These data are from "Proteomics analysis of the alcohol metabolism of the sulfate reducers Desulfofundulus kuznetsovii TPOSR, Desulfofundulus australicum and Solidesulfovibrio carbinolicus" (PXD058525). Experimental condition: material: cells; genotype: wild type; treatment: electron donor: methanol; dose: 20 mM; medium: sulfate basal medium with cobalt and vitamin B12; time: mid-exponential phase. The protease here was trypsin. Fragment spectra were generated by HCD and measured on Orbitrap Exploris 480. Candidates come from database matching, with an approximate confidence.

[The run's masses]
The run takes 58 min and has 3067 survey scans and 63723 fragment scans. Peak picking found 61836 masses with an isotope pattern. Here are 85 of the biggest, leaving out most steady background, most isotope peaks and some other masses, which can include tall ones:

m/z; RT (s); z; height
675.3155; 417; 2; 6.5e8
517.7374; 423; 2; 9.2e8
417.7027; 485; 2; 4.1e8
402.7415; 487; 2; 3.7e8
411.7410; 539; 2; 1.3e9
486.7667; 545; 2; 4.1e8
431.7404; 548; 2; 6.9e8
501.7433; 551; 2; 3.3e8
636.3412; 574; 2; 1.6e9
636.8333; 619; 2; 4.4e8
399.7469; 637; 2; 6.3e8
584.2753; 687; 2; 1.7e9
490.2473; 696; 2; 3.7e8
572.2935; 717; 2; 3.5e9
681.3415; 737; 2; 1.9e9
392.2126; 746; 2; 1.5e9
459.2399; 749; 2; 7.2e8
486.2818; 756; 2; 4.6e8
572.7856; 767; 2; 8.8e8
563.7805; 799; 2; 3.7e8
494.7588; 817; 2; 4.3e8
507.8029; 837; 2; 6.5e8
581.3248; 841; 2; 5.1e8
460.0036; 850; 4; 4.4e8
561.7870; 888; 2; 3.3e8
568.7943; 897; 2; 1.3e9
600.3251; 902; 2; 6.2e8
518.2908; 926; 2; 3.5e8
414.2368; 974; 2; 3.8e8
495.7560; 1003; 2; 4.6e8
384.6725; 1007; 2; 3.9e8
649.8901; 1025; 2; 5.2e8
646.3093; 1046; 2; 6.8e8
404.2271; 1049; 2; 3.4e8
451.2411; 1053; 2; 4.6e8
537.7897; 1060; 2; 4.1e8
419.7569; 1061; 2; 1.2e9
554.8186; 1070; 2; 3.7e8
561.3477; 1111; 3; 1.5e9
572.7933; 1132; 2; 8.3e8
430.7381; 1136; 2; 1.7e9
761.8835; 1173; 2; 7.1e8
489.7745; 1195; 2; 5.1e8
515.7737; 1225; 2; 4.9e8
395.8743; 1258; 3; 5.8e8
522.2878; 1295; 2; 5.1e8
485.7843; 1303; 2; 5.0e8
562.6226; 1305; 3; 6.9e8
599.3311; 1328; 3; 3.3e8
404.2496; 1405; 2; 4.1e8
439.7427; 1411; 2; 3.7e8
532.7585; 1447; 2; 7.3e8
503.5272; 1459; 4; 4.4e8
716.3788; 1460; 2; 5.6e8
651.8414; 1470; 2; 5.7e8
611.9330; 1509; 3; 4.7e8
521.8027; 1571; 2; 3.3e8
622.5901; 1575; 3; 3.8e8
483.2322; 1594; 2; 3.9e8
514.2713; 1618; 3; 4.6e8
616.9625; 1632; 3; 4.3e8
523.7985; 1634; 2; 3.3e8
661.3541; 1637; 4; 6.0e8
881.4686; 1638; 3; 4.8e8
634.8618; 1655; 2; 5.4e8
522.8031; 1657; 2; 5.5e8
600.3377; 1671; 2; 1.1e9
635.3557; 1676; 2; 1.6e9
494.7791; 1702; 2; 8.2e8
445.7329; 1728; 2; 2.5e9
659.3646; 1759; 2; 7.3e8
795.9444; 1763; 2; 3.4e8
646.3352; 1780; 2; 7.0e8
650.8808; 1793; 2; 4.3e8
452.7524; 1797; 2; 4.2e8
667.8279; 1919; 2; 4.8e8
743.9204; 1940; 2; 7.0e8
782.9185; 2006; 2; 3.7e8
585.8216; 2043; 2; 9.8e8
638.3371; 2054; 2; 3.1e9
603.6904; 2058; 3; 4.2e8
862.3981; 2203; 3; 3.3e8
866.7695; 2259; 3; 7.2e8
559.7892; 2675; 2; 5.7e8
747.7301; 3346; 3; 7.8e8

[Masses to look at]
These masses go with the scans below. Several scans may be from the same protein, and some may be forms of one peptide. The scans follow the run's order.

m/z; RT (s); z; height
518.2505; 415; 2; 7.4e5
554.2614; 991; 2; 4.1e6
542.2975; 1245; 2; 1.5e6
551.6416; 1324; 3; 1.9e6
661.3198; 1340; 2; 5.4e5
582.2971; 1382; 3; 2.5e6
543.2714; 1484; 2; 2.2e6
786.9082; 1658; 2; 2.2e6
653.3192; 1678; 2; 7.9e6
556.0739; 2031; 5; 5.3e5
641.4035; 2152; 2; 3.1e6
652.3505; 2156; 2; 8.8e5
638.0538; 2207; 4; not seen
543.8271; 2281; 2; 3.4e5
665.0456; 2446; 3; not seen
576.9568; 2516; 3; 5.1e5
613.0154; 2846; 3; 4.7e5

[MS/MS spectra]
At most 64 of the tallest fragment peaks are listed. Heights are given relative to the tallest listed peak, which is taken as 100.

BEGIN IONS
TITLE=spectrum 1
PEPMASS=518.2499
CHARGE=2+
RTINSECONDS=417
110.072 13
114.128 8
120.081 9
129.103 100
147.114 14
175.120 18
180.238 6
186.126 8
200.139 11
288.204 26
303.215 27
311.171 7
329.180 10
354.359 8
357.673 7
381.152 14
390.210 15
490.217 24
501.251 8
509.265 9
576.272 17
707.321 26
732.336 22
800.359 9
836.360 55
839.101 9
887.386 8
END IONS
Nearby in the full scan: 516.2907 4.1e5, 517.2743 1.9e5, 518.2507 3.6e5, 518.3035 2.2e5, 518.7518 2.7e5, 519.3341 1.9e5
Fragment matches:
m/z 175.120: y1 +R
m/z 390.210: y4 +AGS
m/z 576.272: y6 +AD
m/z 707.321: y7 +M
m/z 836.360: y8 +E
m/z 200.139: b2 +AK
m/z 329.180: b3 +E
m/z 311.171: b3-H2O
Candidate sequences: {"AKEMADAGSR": 0.99}

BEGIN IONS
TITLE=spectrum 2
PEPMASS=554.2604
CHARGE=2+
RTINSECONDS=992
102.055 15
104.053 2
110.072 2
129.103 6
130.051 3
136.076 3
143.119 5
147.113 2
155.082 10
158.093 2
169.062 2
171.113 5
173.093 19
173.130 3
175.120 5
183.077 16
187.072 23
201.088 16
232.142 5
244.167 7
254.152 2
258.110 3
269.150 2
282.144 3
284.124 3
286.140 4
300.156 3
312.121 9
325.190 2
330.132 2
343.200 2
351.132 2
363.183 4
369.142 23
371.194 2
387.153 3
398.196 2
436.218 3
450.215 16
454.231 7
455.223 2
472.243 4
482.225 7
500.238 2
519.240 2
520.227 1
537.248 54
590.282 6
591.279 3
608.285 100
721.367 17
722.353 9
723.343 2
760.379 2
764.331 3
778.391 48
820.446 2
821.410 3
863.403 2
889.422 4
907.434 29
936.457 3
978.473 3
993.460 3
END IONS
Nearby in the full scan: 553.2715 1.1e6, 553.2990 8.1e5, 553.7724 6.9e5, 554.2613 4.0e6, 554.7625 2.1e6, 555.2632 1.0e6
Fragment matches:
m/z 175.120: y1 +R
m/z 232.142: y2 +G
m/z 363.183: y3 +M
m/z 450.215: y4 +S
m/z 537.248: y5 +S
m/z 608.285: y6 +A
m/z 721.367: y7 +L
m/z 778.391: y8 +G
m/z 907.434: y9 +E
m/z 978.473: y10 +A
m/z 201.088: b2 +EA
m/z 330.132: b3 +E
m/z 387.153: b4 +G
m/z 500.238: b5 +L
m/z 158.093: y1-NH3
m/z 519.240: y5-H2O
m/z 760.379: y8-H2O
m/z 889.422: y9-H2O
m/z 183.077: b2-H2O
m/z 312.121: b3-H2O
m/z 369.142: b4-H2O
m/z 482.225: b5-H2O
m/z 102.055: a1
m/z 173.093: a2
m/z 472.243: a5
m/z 143.119: internal GL-CO
m/z 169.062: internal EG-H2O
m/z 171.113: internal GL
m/z 187.072: internal EG
m/z 258.110: internal AEG
m/z 282.144: internal EGL-H2O
m/z 300.156: internal EGL
m/z 371.194: internal AEGL
m/z 104.053: imm. M
Candidate sequences: {"EAEGLASSMGR": 0.99}

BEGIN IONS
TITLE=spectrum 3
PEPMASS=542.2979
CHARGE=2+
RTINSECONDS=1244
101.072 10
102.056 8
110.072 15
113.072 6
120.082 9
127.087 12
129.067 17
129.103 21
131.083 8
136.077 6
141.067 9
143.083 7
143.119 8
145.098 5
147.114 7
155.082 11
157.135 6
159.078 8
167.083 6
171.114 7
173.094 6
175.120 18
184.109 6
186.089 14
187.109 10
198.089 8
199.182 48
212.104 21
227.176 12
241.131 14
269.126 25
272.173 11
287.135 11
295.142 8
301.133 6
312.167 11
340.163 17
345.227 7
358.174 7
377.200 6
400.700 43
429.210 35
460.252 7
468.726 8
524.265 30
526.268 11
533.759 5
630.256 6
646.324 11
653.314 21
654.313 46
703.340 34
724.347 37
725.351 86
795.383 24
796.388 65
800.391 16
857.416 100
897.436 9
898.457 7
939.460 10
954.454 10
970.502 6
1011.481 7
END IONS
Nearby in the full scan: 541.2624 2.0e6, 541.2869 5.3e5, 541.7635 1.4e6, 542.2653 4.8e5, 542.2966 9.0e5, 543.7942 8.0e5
Fragment matches:
m/z 175.120: y1 +R
m/z 345.227: y3 +LG
m/z 460.252: y4 +D
m/z 646.324: y6 +GE
m/z 703.340: y7 +G
m/z 800.391: y8 +P
m/z 400.700: y8(2+)
m/z 857.416: y9 +G
m/z 429.210: y9(2+)
m/z 970.502: y10 +I
m/z 227.176: b2 +II
m/z 199.182: a2
m/z 212.104: internal GPG
m/z 269.126: internal GPGG
m/z 102.056: imm. E
Candidate sequences: {"IIGPGGEDLGR": 0.99}
Further peaks fit a co-eluting peptide: AGGTAAEFMAR [z=2] - b2 129.067, b3 186.089, b4 287.135, b5 358.174, y3 377.200, y4 524.265, y5 653.314, y6 724.347, y7 795.383

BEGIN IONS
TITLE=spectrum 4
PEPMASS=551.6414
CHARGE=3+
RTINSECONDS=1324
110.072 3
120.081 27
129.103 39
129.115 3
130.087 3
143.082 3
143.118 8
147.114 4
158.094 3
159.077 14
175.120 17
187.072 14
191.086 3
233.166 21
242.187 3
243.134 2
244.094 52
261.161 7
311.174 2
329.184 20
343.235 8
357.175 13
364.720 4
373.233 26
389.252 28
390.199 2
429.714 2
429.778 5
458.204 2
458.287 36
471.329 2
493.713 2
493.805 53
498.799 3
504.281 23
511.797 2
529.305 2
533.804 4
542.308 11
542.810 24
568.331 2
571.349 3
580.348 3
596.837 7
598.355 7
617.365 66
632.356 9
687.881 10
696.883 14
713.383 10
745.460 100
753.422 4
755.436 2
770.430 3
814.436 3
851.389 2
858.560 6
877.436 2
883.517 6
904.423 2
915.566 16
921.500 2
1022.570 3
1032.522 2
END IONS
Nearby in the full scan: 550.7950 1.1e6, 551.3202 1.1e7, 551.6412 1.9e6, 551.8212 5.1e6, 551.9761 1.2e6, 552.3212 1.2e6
Fragment matches:
m/z 147.114: y1 +K
m/z 343.235: y3 +PV
m/z 471.329: y4 +K
m/z 1022.570: y9
m/z 568.331: y10(2+) +L
m/z 596.837: y11(2+) +G
m/z 632.356: y12(2+) +A
m/z 696.883: y13(2+) +E
m/z 753.422: y14(2+) +L
m/z 261.161: b2 +FL
m/z 390.199: b3 +E
m/z 129.103: y1-H2O
m/z 130.087: y1-NH3
m/z 687.881: y13-H2O(2+)
m/z 233.166: a2
m/z 110.072: imm. H
m/z 120.081: imm. F
Candidate sequences: {"FLEAGLDDHLAKPVK": 0.99}
Further peaks fit a co-eluting peptide: DAGIKLDTLR [z=2] - y1 175.120, b2 187.072, b3 244.094, y3 389.252, y4 504.281, b6 598.355, y5 617.365, b7 713.383, y6 745.460, b8 814.436, y8 915.566

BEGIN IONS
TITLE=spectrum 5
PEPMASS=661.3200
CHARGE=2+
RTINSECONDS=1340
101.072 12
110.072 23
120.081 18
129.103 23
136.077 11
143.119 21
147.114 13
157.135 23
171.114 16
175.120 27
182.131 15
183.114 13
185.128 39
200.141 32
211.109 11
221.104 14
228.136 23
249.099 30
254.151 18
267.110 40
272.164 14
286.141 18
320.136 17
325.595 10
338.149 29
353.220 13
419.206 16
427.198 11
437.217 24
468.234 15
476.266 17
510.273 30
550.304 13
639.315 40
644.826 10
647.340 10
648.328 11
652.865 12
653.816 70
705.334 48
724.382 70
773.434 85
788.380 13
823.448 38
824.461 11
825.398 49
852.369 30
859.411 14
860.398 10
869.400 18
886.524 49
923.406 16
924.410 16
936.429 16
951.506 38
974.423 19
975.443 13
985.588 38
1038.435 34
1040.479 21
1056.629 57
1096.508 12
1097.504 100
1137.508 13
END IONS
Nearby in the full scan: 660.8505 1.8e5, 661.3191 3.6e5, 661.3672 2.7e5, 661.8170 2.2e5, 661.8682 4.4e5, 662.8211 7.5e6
Fragment matches:
m/z 175.120: y1 +R
m/z 476.266: y4 +FGP
m/z 705.334: y7 +GGD
m/z 852.369: y8 +M(ox)
m/z 923.406: y9 +A
m/z 1038.435: y10 +D
m/z 1137.508: y11 +V
m/z 185.128: b2 +IA
m/z 859.411: y9-CH4SO
m/z 975.443: b10-H2O
m/z 157.135: a2
m/z 120.081: imm. F
m/z 924.410: y9 iso1
Candidate sequences: {"IAVDAM(ox)GGDFGPR": 0.99}

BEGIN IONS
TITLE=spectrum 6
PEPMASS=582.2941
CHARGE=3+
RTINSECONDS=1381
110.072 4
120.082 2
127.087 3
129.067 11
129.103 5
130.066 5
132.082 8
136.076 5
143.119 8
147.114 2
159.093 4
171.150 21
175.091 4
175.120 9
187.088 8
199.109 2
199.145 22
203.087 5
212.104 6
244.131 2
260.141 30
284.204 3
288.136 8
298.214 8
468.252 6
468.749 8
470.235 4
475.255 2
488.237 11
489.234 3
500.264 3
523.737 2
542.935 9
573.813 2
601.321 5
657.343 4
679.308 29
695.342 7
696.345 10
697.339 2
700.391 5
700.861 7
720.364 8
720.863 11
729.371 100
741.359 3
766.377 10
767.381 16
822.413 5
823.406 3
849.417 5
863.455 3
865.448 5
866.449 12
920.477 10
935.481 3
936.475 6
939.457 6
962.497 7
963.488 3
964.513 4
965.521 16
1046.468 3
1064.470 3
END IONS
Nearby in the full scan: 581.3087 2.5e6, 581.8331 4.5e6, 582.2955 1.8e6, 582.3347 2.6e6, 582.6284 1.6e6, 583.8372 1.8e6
Fragment matches:
m/z 175.120: y1 +R
m/z 500.264: y8(2+)
m/z 657.343: y11(2+) +SNL
m/z 700.861: y12(2+) +S
m/z 729.371: y13(2+) +G
m/z 822.413: y14(2+) +W
m/z 288.136: b2 +TW
m/z 720.364: y13-H2O(2+)
m/z 720.863: y13-NH3(2+)
m/z 110.072: imm. H
m/z 159.093: imm. W
Candidate sequences: {"TWGSSNLHLTEMGRR": 0.99}
Further peaks fit a co-eluting peptide: VVVVAGYGDVGK [z=2] - y1 147.114, b2 199.145, b3 298.214, y5 475.255, y7 695.342, y8 766.377, y9 865.448, y10 964.513

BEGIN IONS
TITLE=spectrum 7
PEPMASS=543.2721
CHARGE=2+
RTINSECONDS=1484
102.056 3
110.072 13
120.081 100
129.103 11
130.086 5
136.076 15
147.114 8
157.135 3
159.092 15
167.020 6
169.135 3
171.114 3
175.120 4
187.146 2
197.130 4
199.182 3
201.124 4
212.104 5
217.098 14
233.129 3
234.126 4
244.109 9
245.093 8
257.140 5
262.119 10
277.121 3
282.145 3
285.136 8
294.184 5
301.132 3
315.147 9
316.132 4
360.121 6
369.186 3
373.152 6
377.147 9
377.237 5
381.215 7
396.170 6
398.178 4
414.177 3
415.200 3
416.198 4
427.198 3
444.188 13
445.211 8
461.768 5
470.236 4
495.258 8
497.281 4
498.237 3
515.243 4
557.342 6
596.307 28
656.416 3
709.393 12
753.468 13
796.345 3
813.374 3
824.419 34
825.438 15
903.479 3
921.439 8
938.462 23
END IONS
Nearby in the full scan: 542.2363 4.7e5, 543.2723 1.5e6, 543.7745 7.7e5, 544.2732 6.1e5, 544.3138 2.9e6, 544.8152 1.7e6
Fragment matches:
m/z 147.114: y1 +K
m/z 294.184: y2 +F
m/z 381.215: y3 +S
m/z 495.258: y4 +N
m/z 596.307: y5 +T
m/z 709.393: y6 +L
m/z 824.419: y7 +D
m/z 938.462: y8 +N
m/z 262.119: b2 +FN
m/z 377.147: b3 +D
m/z 129.103: y1-H2O
m/z 130.086: y1-NH3
m/z 921.439: y8-NH3
m/z 244.109: b2-H2O
m/z 245.093: b2-NH3
m/z 360.121: b3-NH3
m/z 234.126: a2
m/z 120.081: imm. F
Candidate sequences: {"FNDLTNSFK": 0.99}

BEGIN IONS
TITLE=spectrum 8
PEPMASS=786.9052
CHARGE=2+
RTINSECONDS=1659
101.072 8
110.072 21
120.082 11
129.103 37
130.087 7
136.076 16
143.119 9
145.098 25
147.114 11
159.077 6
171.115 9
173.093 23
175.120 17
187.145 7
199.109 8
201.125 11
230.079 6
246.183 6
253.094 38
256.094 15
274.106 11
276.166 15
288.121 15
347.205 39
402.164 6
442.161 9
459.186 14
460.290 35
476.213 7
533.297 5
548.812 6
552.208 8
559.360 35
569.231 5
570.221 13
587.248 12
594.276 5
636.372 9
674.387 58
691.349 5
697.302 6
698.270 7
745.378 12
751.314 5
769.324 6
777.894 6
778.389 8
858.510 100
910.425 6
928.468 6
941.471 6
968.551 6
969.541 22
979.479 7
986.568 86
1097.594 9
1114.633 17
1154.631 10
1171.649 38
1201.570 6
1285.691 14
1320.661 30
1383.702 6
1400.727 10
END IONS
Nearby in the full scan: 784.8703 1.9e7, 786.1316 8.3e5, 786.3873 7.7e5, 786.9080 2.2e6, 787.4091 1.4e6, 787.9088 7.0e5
Fragment matches:
m/z 175.120: y1 +R
m/z 276.166: y2 +T
m/z 347.205: y3 +A
m/z 460.290: y4 +L
m/z 559.360: y5 +V
m/z 674.387: y6 +D
m/z 858.510: y8 +AL
m/z 986.568: y9 +Q
m/z 1114.633: y10 +Q
m/z 1171.649: y11 +G
m/z 1285.691: y12 +N
m/z 1400.727: y13 +D
m/z 173.093: b2 +TA
m/z 288.121: b3 +D
m/z 402.164: b4 +N
m/z 459.186: b5 +G
m/z 587.248: b6 +Q
m/z 968.551: y9-H2O
m/z 969.541: y9-NH3
m/z 1097.594: y10-NH3
m/z 548.812: y10-H2O(2+)
m/z 1154.631: y11-NH3
m/z 1383.702: y13-NH3
m/z 442.161: b5-NH3
m/z 569.231: b6-H2O
m/z 570.221: b6-NH3
m/z 145.098: a2
m/z 777.894: p-H2O(2+)
m/z 778.389: p-NH3(2+)
m/z 230.079: internal DN
m/z 101.072: imm. Q
Candidate sequences: {"TADNGQQALDVLATR": 0.99}

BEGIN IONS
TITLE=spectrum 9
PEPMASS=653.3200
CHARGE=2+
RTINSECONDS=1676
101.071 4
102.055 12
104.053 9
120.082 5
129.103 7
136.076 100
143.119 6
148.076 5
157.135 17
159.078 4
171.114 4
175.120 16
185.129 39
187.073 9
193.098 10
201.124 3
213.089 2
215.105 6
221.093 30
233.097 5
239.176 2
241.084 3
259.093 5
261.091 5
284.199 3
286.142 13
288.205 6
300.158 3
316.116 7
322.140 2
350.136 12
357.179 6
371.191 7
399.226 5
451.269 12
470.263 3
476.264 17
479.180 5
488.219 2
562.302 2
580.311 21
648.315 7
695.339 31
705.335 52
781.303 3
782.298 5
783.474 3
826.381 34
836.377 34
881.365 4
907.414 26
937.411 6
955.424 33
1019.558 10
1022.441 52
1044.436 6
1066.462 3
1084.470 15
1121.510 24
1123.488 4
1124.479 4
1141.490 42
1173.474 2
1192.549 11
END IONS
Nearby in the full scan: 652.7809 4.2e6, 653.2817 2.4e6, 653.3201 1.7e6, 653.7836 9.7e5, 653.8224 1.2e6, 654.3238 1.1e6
Against scan 5, this peptide measures about 16.00 Da lighter. Shared peaks include scan 5's b2, y1, y4 and y7. Shifted by that mass: that scan's y8 to 836.377, y9 to 907.414, y10 to 1022.441, y11 to 1121.510.
Fragment matches:
m/z 175.120: y1 +R
m/z 476.264: y4 +FGP
m/z 648.315: y6 +GD
m/z 705.335: y7 +G
m/z 836.377: y8 +M
m/z 907.414: y9 +A
m/z 1022.441: y10 +D
m/z 1121.510: y11 +V
m/z 1192.549: y12 +A
m/z 185.129: b2 +IA
m/z 284.199: b3 +V
m/z 399.226: b4 +D
m/z 470.263: b5 +A
m/z 157.135: a2
m/z 286.142: internal AVD
m/z 357.179: internal AVDA
m/z 104.053: imm. M
m/z 120.082: imm. F
Candidate sequences: {"IAVDAMGGDFGPR": 0.99}
Further peaks fit a co-eluting peptide: YGEEMDEYLR [z=2] - b2 221.093, y2 288.205, b3 350.136, y3 451.269, b4 479.180, y4 580.311, y5 695.339, y6 826.381, y7 955.424, y8 1084.470, y9 1141.490

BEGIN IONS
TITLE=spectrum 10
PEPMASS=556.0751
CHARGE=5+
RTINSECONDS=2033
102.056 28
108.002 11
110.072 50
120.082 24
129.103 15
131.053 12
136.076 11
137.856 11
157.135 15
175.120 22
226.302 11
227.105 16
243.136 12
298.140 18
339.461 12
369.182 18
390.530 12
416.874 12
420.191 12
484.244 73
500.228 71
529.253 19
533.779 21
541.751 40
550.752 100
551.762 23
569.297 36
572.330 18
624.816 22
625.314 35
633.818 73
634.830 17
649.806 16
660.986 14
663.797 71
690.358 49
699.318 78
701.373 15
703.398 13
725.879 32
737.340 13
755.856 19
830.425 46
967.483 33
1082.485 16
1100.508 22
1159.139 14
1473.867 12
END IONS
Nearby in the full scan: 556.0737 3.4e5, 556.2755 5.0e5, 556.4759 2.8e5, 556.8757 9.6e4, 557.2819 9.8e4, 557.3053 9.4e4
Fragment matches:
m/z 175.120: y1 +R
m/z 572.330: y4 +LHF
m/z 701.373: y5 +E
m/z 830.425: y6 +E
m/z 967.483: y7 +H
m/z 484.244: y7(2+)
m/z 533.779: y8(2+) +V
m/z 569.297: y9(2+) +A
m/z 633.818: y10(2+) +E
m/z 690.358: y11(2+) +L
m/z 725.879: y12(2+) +A
m/z 529.253: b4
m/z 737.340: b6 +AH
m/z 369.182: b6(2+)
m/z 500.228: b8(2+) +FD
m/z 1100.508: b9 +T
m/z 550.752: b9(2+)
m/z 663.797: b11(2+) +PE
m/z 699.318: b12(2+) +A
m/z 755.856: b13(2+) +L
m/z 624.816: y10-H2O(2+)
m/z 625.314: y10-NH3(2+)
m/z 1082.485: b9-H2O
m/z 541.751: b9-H2O(2+)
m/z 227.105: internal PE
m/z 243.136: internal LE
m/z 298.140: internal PEA
m/z 102.056: imm. E
m/z 110.072: imm. H
m/z 120.082: imm. F
Candidate sequences: {"ARWDAHFDTPEALEAVHEELHFR": 0.99}

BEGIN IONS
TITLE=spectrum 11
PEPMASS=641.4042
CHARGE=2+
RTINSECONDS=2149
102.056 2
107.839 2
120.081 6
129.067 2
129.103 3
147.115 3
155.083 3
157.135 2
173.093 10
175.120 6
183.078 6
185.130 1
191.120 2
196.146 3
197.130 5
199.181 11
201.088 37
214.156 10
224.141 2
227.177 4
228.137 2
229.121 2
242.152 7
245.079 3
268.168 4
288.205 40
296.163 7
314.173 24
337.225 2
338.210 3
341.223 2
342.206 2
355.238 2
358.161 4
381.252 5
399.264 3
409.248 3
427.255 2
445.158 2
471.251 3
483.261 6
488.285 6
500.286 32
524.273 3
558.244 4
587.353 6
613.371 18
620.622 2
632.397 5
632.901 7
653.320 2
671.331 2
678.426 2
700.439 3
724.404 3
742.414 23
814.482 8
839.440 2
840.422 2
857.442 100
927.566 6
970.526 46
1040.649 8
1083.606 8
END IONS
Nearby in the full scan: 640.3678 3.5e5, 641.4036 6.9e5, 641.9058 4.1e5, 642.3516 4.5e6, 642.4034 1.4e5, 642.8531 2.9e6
Fragment matches:
m/z 147.115: y1 +K
m/z 488.285: y5
m/z 587.353: y6 +V
m/z 700.439: y7 +L
m/z 814.482: y8 +N
m/z 927.566: y9 +L
m/z 1040.649: y10 +L
m/z 242.152: b2 +QI
m/z 355.238: b3 +L
m/z 129.103: y1-H2O
m/z 342.206: y7-NH3(2+)
m/z 224.141: b2-H2O
m/z 337.225: b3-H2O
m/z 338.210: b3-NH3
m/z 678.426: b6-NH3
m/z 214.156: a2
m/z 632.397: p-H2O(2+)
m/z 632.901: p-H2O(2+) iso1
Candidate sequences: {"QILLNLVGNAVK": 0.90}
Further peaks fit a co-eluting peptide: EALIDEIPDIR [z=2] - y1 175.120, b2 201.088, y2 288.205, b3 314.173, b4 427.255, y4 500.286, y5 613.371, b6 671.331, y6 742.414, y7 857.442, y8 970.526, y9 1083.606

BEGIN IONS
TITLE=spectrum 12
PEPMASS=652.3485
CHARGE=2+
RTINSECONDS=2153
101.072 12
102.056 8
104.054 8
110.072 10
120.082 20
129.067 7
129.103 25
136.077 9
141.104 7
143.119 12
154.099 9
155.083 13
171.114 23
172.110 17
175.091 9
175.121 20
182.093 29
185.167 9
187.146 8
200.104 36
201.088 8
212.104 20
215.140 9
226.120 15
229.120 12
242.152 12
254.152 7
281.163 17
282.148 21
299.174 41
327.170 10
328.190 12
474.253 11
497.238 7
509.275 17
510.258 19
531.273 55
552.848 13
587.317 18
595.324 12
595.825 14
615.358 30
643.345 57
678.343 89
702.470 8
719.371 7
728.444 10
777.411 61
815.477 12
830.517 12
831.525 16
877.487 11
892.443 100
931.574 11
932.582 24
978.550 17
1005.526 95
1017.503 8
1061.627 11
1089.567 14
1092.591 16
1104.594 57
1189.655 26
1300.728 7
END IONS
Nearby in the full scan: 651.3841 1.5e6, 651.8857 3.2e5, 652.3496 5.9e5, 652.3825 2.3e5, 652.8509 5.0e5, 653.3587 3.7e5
Fragment matches:
m/z 175.121: y1 +R
m/z 474.253: y4 +PMA
m/z 531.273: y5 +G
m/z 678.343: y6 +F
m/z 777.411: y7 +V
m/z 892.443: y8 +D
m/z 1005.526: y9 +L
m/z 1104.594: y10 +V
m/z 200.104: b2 +QA
m/z 299.174: b3 +V
m/z 182.093: b2-H2O
m/z 281.163: b3-H2O
m/z 282.148: b3-NH3
m/z 509.275: b5-H2O
m/z 510.258: b5-NH3
m/z 101.072: a1
m/z 172.110: a2
m/z 643.345: p-H2O(2+)
m/z 143.119: internal AV-CO
m/z 155.083: internal GP
m/z 171.114: internal AV
m/z 229.120: internal LD
m/z 328.190: internal VLD
m/z 104.054: imm. M
m/z 120.082: imm. F
Candidate sequences: {"QAVLDVFGPMAR": 0.99}

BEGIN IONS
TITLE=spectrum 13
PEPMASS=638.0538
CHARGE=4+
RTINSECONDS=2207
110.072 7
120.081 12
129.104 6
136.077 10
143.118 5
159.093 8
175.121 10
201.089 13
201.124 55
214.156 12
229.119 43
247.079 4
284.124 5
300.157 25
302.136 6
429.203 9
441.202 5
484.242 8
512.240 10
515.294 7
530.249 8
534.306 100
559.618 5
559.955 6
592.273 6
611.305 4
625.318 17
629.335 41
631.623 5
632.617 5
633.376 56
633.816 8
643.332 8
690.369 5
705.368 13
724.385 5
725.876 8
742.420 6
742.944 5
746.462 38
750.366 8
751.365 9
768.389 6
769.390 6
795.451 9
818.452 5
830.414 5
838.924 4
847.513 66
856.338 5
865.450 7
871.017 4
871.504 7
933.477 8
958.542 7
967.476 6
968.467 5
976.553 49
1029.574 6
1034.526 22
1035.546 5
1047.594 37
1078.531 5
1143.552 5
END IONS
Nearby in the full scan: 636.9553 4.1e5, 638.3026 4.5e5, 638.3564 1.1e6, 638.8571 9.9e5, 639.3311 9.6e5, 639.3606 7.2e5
Compared with scan 10, this peptide measures about 227.15 Da lighter. Recurring here: that scan's y1, y6, y7, y7(2+), y10(2+) and y12(2+).
Fragment matches:
m/z 175.121: y1 +R
m/z 830.414: y6
m/z 967.476: y7 +H
m/z 484.242: y7(2+)
m/z 633.816: y10(2+) +EAV
m/z 725.876: y12(2+) +AL
m/z 838.924: y14(2+) +PE
m/z 559.618: y14(3+)
m/z 110.072: imm. H
m/z 120.081: imm. F
m/z 159.093: imm. W
m/z 559.955: y14(3+) iso1
Candidate sequences: {"WDAHFDTPEALEAVHEELHFR": 0.80}
Further peaks fit a co-eluting peptide: DLAETLVPYVR [z=2] - b2 229.119, b3 300.157, b5 530.249, y4 534.306, y5 633.376, b6 643.332, y6 746.462, y8 976.553

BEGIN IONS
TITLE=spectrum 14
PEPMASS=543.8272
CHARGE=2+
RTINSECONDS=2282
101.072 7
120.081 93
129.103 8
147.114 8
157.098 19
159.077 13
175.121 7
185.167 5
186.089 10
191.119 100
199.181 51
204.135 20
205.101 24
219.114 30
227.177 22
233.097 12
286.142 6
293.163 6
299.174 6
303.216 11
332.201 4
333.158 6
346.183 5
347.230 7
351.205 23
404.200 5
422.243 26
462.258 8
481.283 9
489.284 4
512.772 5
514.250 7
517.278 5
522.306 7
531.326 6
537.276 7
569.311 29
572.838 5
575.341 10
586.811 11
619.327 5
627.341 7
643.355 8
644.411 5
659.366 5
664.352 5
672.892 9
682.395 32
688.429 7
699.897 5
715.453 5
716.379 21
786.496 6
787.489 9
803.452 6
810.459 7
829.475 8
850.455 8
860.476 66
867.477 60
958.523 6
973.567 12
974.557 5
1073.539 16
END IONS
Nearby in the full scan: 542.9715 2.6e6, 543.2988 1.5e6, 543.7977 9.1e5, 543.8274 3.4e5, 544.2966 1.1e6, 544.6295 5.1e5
Fragment matches:
m/z 147.114: y1 +K
m/z 347.230: y3 +LS
m/z 462.258: y4 +D
m/z 575.341: y5 +L
m/z 688.429: y6 +I
m/z 803.452: y7 +D
m/z 860.476: y8 +G
m/z 973.567: y9 +L
m/z 227.177: b2 +LL
m/z 129.103: y1-H2O
m/z 199.181: a2
m/z 286.142: internal LGD
Candidate sequences: {"LLGDILDLSK": 0.99}
Further peaks fit a co-eluting peptide: AFGQLFAFGK [z=2] - y2 204.135, b2 219.114, y3 351.205, y4 422.243, b5 517.278, y5 569.311, b6 664.352, y6 682.395, y7 810.459, y8 867.477

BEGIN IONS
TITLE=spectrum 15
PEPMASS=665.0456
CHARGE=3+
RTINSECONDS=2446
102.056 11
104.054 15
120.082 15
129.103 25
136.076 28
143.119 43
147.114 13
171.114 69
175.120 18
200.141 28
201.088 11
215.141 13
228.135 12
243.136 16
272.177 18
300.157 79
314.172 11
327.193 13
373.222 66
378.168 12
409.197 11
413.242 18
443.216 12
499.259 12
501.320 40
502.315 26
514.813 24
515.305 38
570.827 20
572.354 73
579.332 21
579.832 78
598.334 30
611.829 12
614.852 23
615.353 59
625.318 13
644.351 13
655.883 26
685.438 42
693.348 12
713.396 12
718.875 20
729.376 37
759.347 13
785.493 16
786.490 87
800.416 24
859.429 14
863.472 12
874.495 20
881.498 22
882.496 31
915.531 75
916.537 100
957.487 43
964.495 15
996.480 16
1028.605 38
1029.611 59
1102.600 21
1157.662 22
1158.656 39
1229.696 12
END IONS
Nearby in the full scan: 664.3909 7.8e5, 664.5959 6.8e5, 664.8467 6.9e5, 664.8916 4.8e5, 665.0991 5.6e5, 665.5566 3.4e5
Fragment matches:
m/z 175.120: y1 +R
m/z 785.493: y7
m/z 1029.611: y9 +ML
m/z 693.348: b6
m/z 964.495: b9 +IGT
m/z 200.141: y3-NH3(2+)
m/z 881.498: y16-H2O(2+)
m/z 104.054: imm. M
m/z 120.082: imm. F
Candidate sequences: {"RGFFGQIGTMLALNALKR": 0.60}

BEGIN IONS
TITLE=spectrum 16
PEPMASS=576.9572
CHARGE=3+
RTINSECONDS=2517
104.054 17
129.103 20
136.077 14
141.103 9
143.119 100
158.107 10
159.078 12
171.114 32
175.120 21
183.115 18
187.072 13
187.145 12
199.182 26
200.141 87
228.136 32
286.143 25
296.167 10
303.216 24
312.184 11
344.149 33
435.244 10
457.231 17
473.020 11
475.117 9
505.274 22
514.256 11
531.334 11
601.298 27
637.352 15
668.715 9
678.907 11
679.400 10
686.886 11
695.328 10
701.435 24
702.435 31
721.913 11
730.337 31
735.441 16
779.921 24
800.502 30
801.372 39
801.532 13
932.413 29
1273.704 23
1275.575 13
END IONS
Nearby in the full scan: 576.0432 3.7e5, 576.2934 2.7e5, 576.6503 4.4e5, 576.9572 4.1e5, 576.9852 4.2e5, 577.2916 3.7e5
Fragment matches:
m/z 175.120: y1 +R
m/z 312.184: y2 +H
m/z 514.256: y4 +MA
m/z 601.298: y5 +S
m/z 730.337: y6 +E
m/z 801.372: y7 +A
m/z 932.413: y8 +M
m/z 228.136: b2 +NL
m/z 200.141: a2
m/z 344.149: internal LDD
m/z 457.231: internal ILDD
m/z 104.054: imm. M
Candidate sequences: {"NLILDDLMAESMAHR": 0.99}

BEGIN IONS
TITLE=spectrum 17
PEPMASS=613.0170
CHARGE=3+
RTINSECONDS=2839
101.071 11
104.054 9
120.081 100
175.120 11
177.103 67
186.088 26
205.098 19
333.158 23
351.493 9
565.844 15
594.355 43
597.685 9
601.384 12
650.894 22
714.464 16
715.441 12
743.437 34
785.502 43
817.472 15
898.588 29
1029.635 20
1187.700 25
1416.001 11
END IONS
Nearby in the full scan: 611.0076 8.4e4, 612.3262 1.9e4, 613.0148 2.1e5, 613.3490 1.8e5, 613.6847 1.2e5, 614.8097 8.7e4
Fragment matches:
m/z 175.120: y1 +R
m/z 601.384: y5
m/z 714.464: y6 +L
m/z 785.502: y7 +A
m/z 898.588: y8 +L
m/z 1029.635: y9 +M
m/z 565.844: y10(2+) +T
m/z 1187.700: y11 +G
m/z 594.355: y11(2+)
m/z 650.894: y12(2+) +I
m/z 743.437: y14(2+) +GQ
m/z 205.098: b2 +GF
m/z 177.103: a2
m/z 186.088: internal GQ
m/z 333.158: internal FGQ
m/z 101.071: imm. Q
m/z 104.054: imm. M
m/z 120.081: imm. F
Candidate sequences: {"GFFGQIGTMLALNALKR": 0.99}

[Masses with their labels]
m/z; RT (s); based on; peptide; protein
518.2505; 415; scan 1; AKEMADAGSR; histidine kinase (A0A4V0YR68)
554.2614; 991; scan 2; EAEGLASSMGR; plsX
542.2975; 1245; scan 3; IIGPGGEDLGR; histidine kinase (A0A4V0YR68)
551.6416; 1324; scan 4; FLEAGLDDHLAKPVK; histidine kinase (A0A4V0YR68)
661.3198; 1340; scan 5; IAVDAM(ox)GGDFGPR; plsX
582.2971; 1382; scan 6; TWGSSNLHLTEMGRR; Cell wall biosynthesis glycosyltransferase (A0A4P6HPG5)
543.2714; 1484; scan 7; FNDLTNSFK; Cell wall biosynthesis glycosyltransferase (A0A4P6HPG5)
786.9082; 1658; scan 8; TADNGQQALDVLATR; histidine kinase (A0A4V0YR68)
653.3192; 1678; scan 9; IAVDAMGGDFGPR; plsX
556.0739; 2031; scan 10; ARWDAHFDTPEALEAVHEELHFR; histidine kinase (A0A4V0YR68)
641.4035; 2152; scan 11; QILLNLVGNAVK; histidine kinase (A0A4V0YR68)
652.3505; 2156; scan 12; QAVLDVFGPMAR; histidine kinase (A0A4V0YR68)
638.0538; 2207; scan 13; WDAHFDTPEALEAVHEELHFR (uncertain); histidine kinase (A0A4V0YR68), if the peptide is right
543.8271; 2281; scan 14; LLGDILDLSK; histidine kinase (A0A4V0YR68)
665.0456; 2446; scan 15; RGFFGQIGTMLALNALKR (uncertain); plsX, if the peptide is right
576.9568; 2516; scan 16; NLILDDLMAESMAHR; Cell wall biosynthesis glycosyltransferase (A0A4P6HPG5)
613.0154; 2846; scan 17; GFFGQIGTMLALNALKR; plsX

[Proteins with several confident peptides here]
- Scans 1, 3, 4, 8, 10, 11, 12 and 14: 8 peptides of histidine kinase (C3Y92_16535, A0A4V0YR68, Solidesulfovibrio carbinolicus). These scans cover residues 434-456, 474-484, 504-513, 566-575, 595-606, 633-644, 795-809 and 864-878 of its 901 residues. Scan 13 may belong here too.
- Scans 2, 5, 9 and 17: 3 peptides of Phosphate acyltransferase (plsX, A0A4P6HY37, Solidesulfovibrio carbinolicus). These scans cover residues 8-20, 239-249 and 258-274 of its 349 residues. Scan 15 may belong here too.
- Scans 6, 7 and 16: 3 peptides of Cell wall biosynthesis glycosyltransferase (C3Y92_18885, A0A4P6HPG5, Solidesulfovibrio carbinolicus). These scans cover residues 157-165, 211-225 and 238-252 of its 282 residues.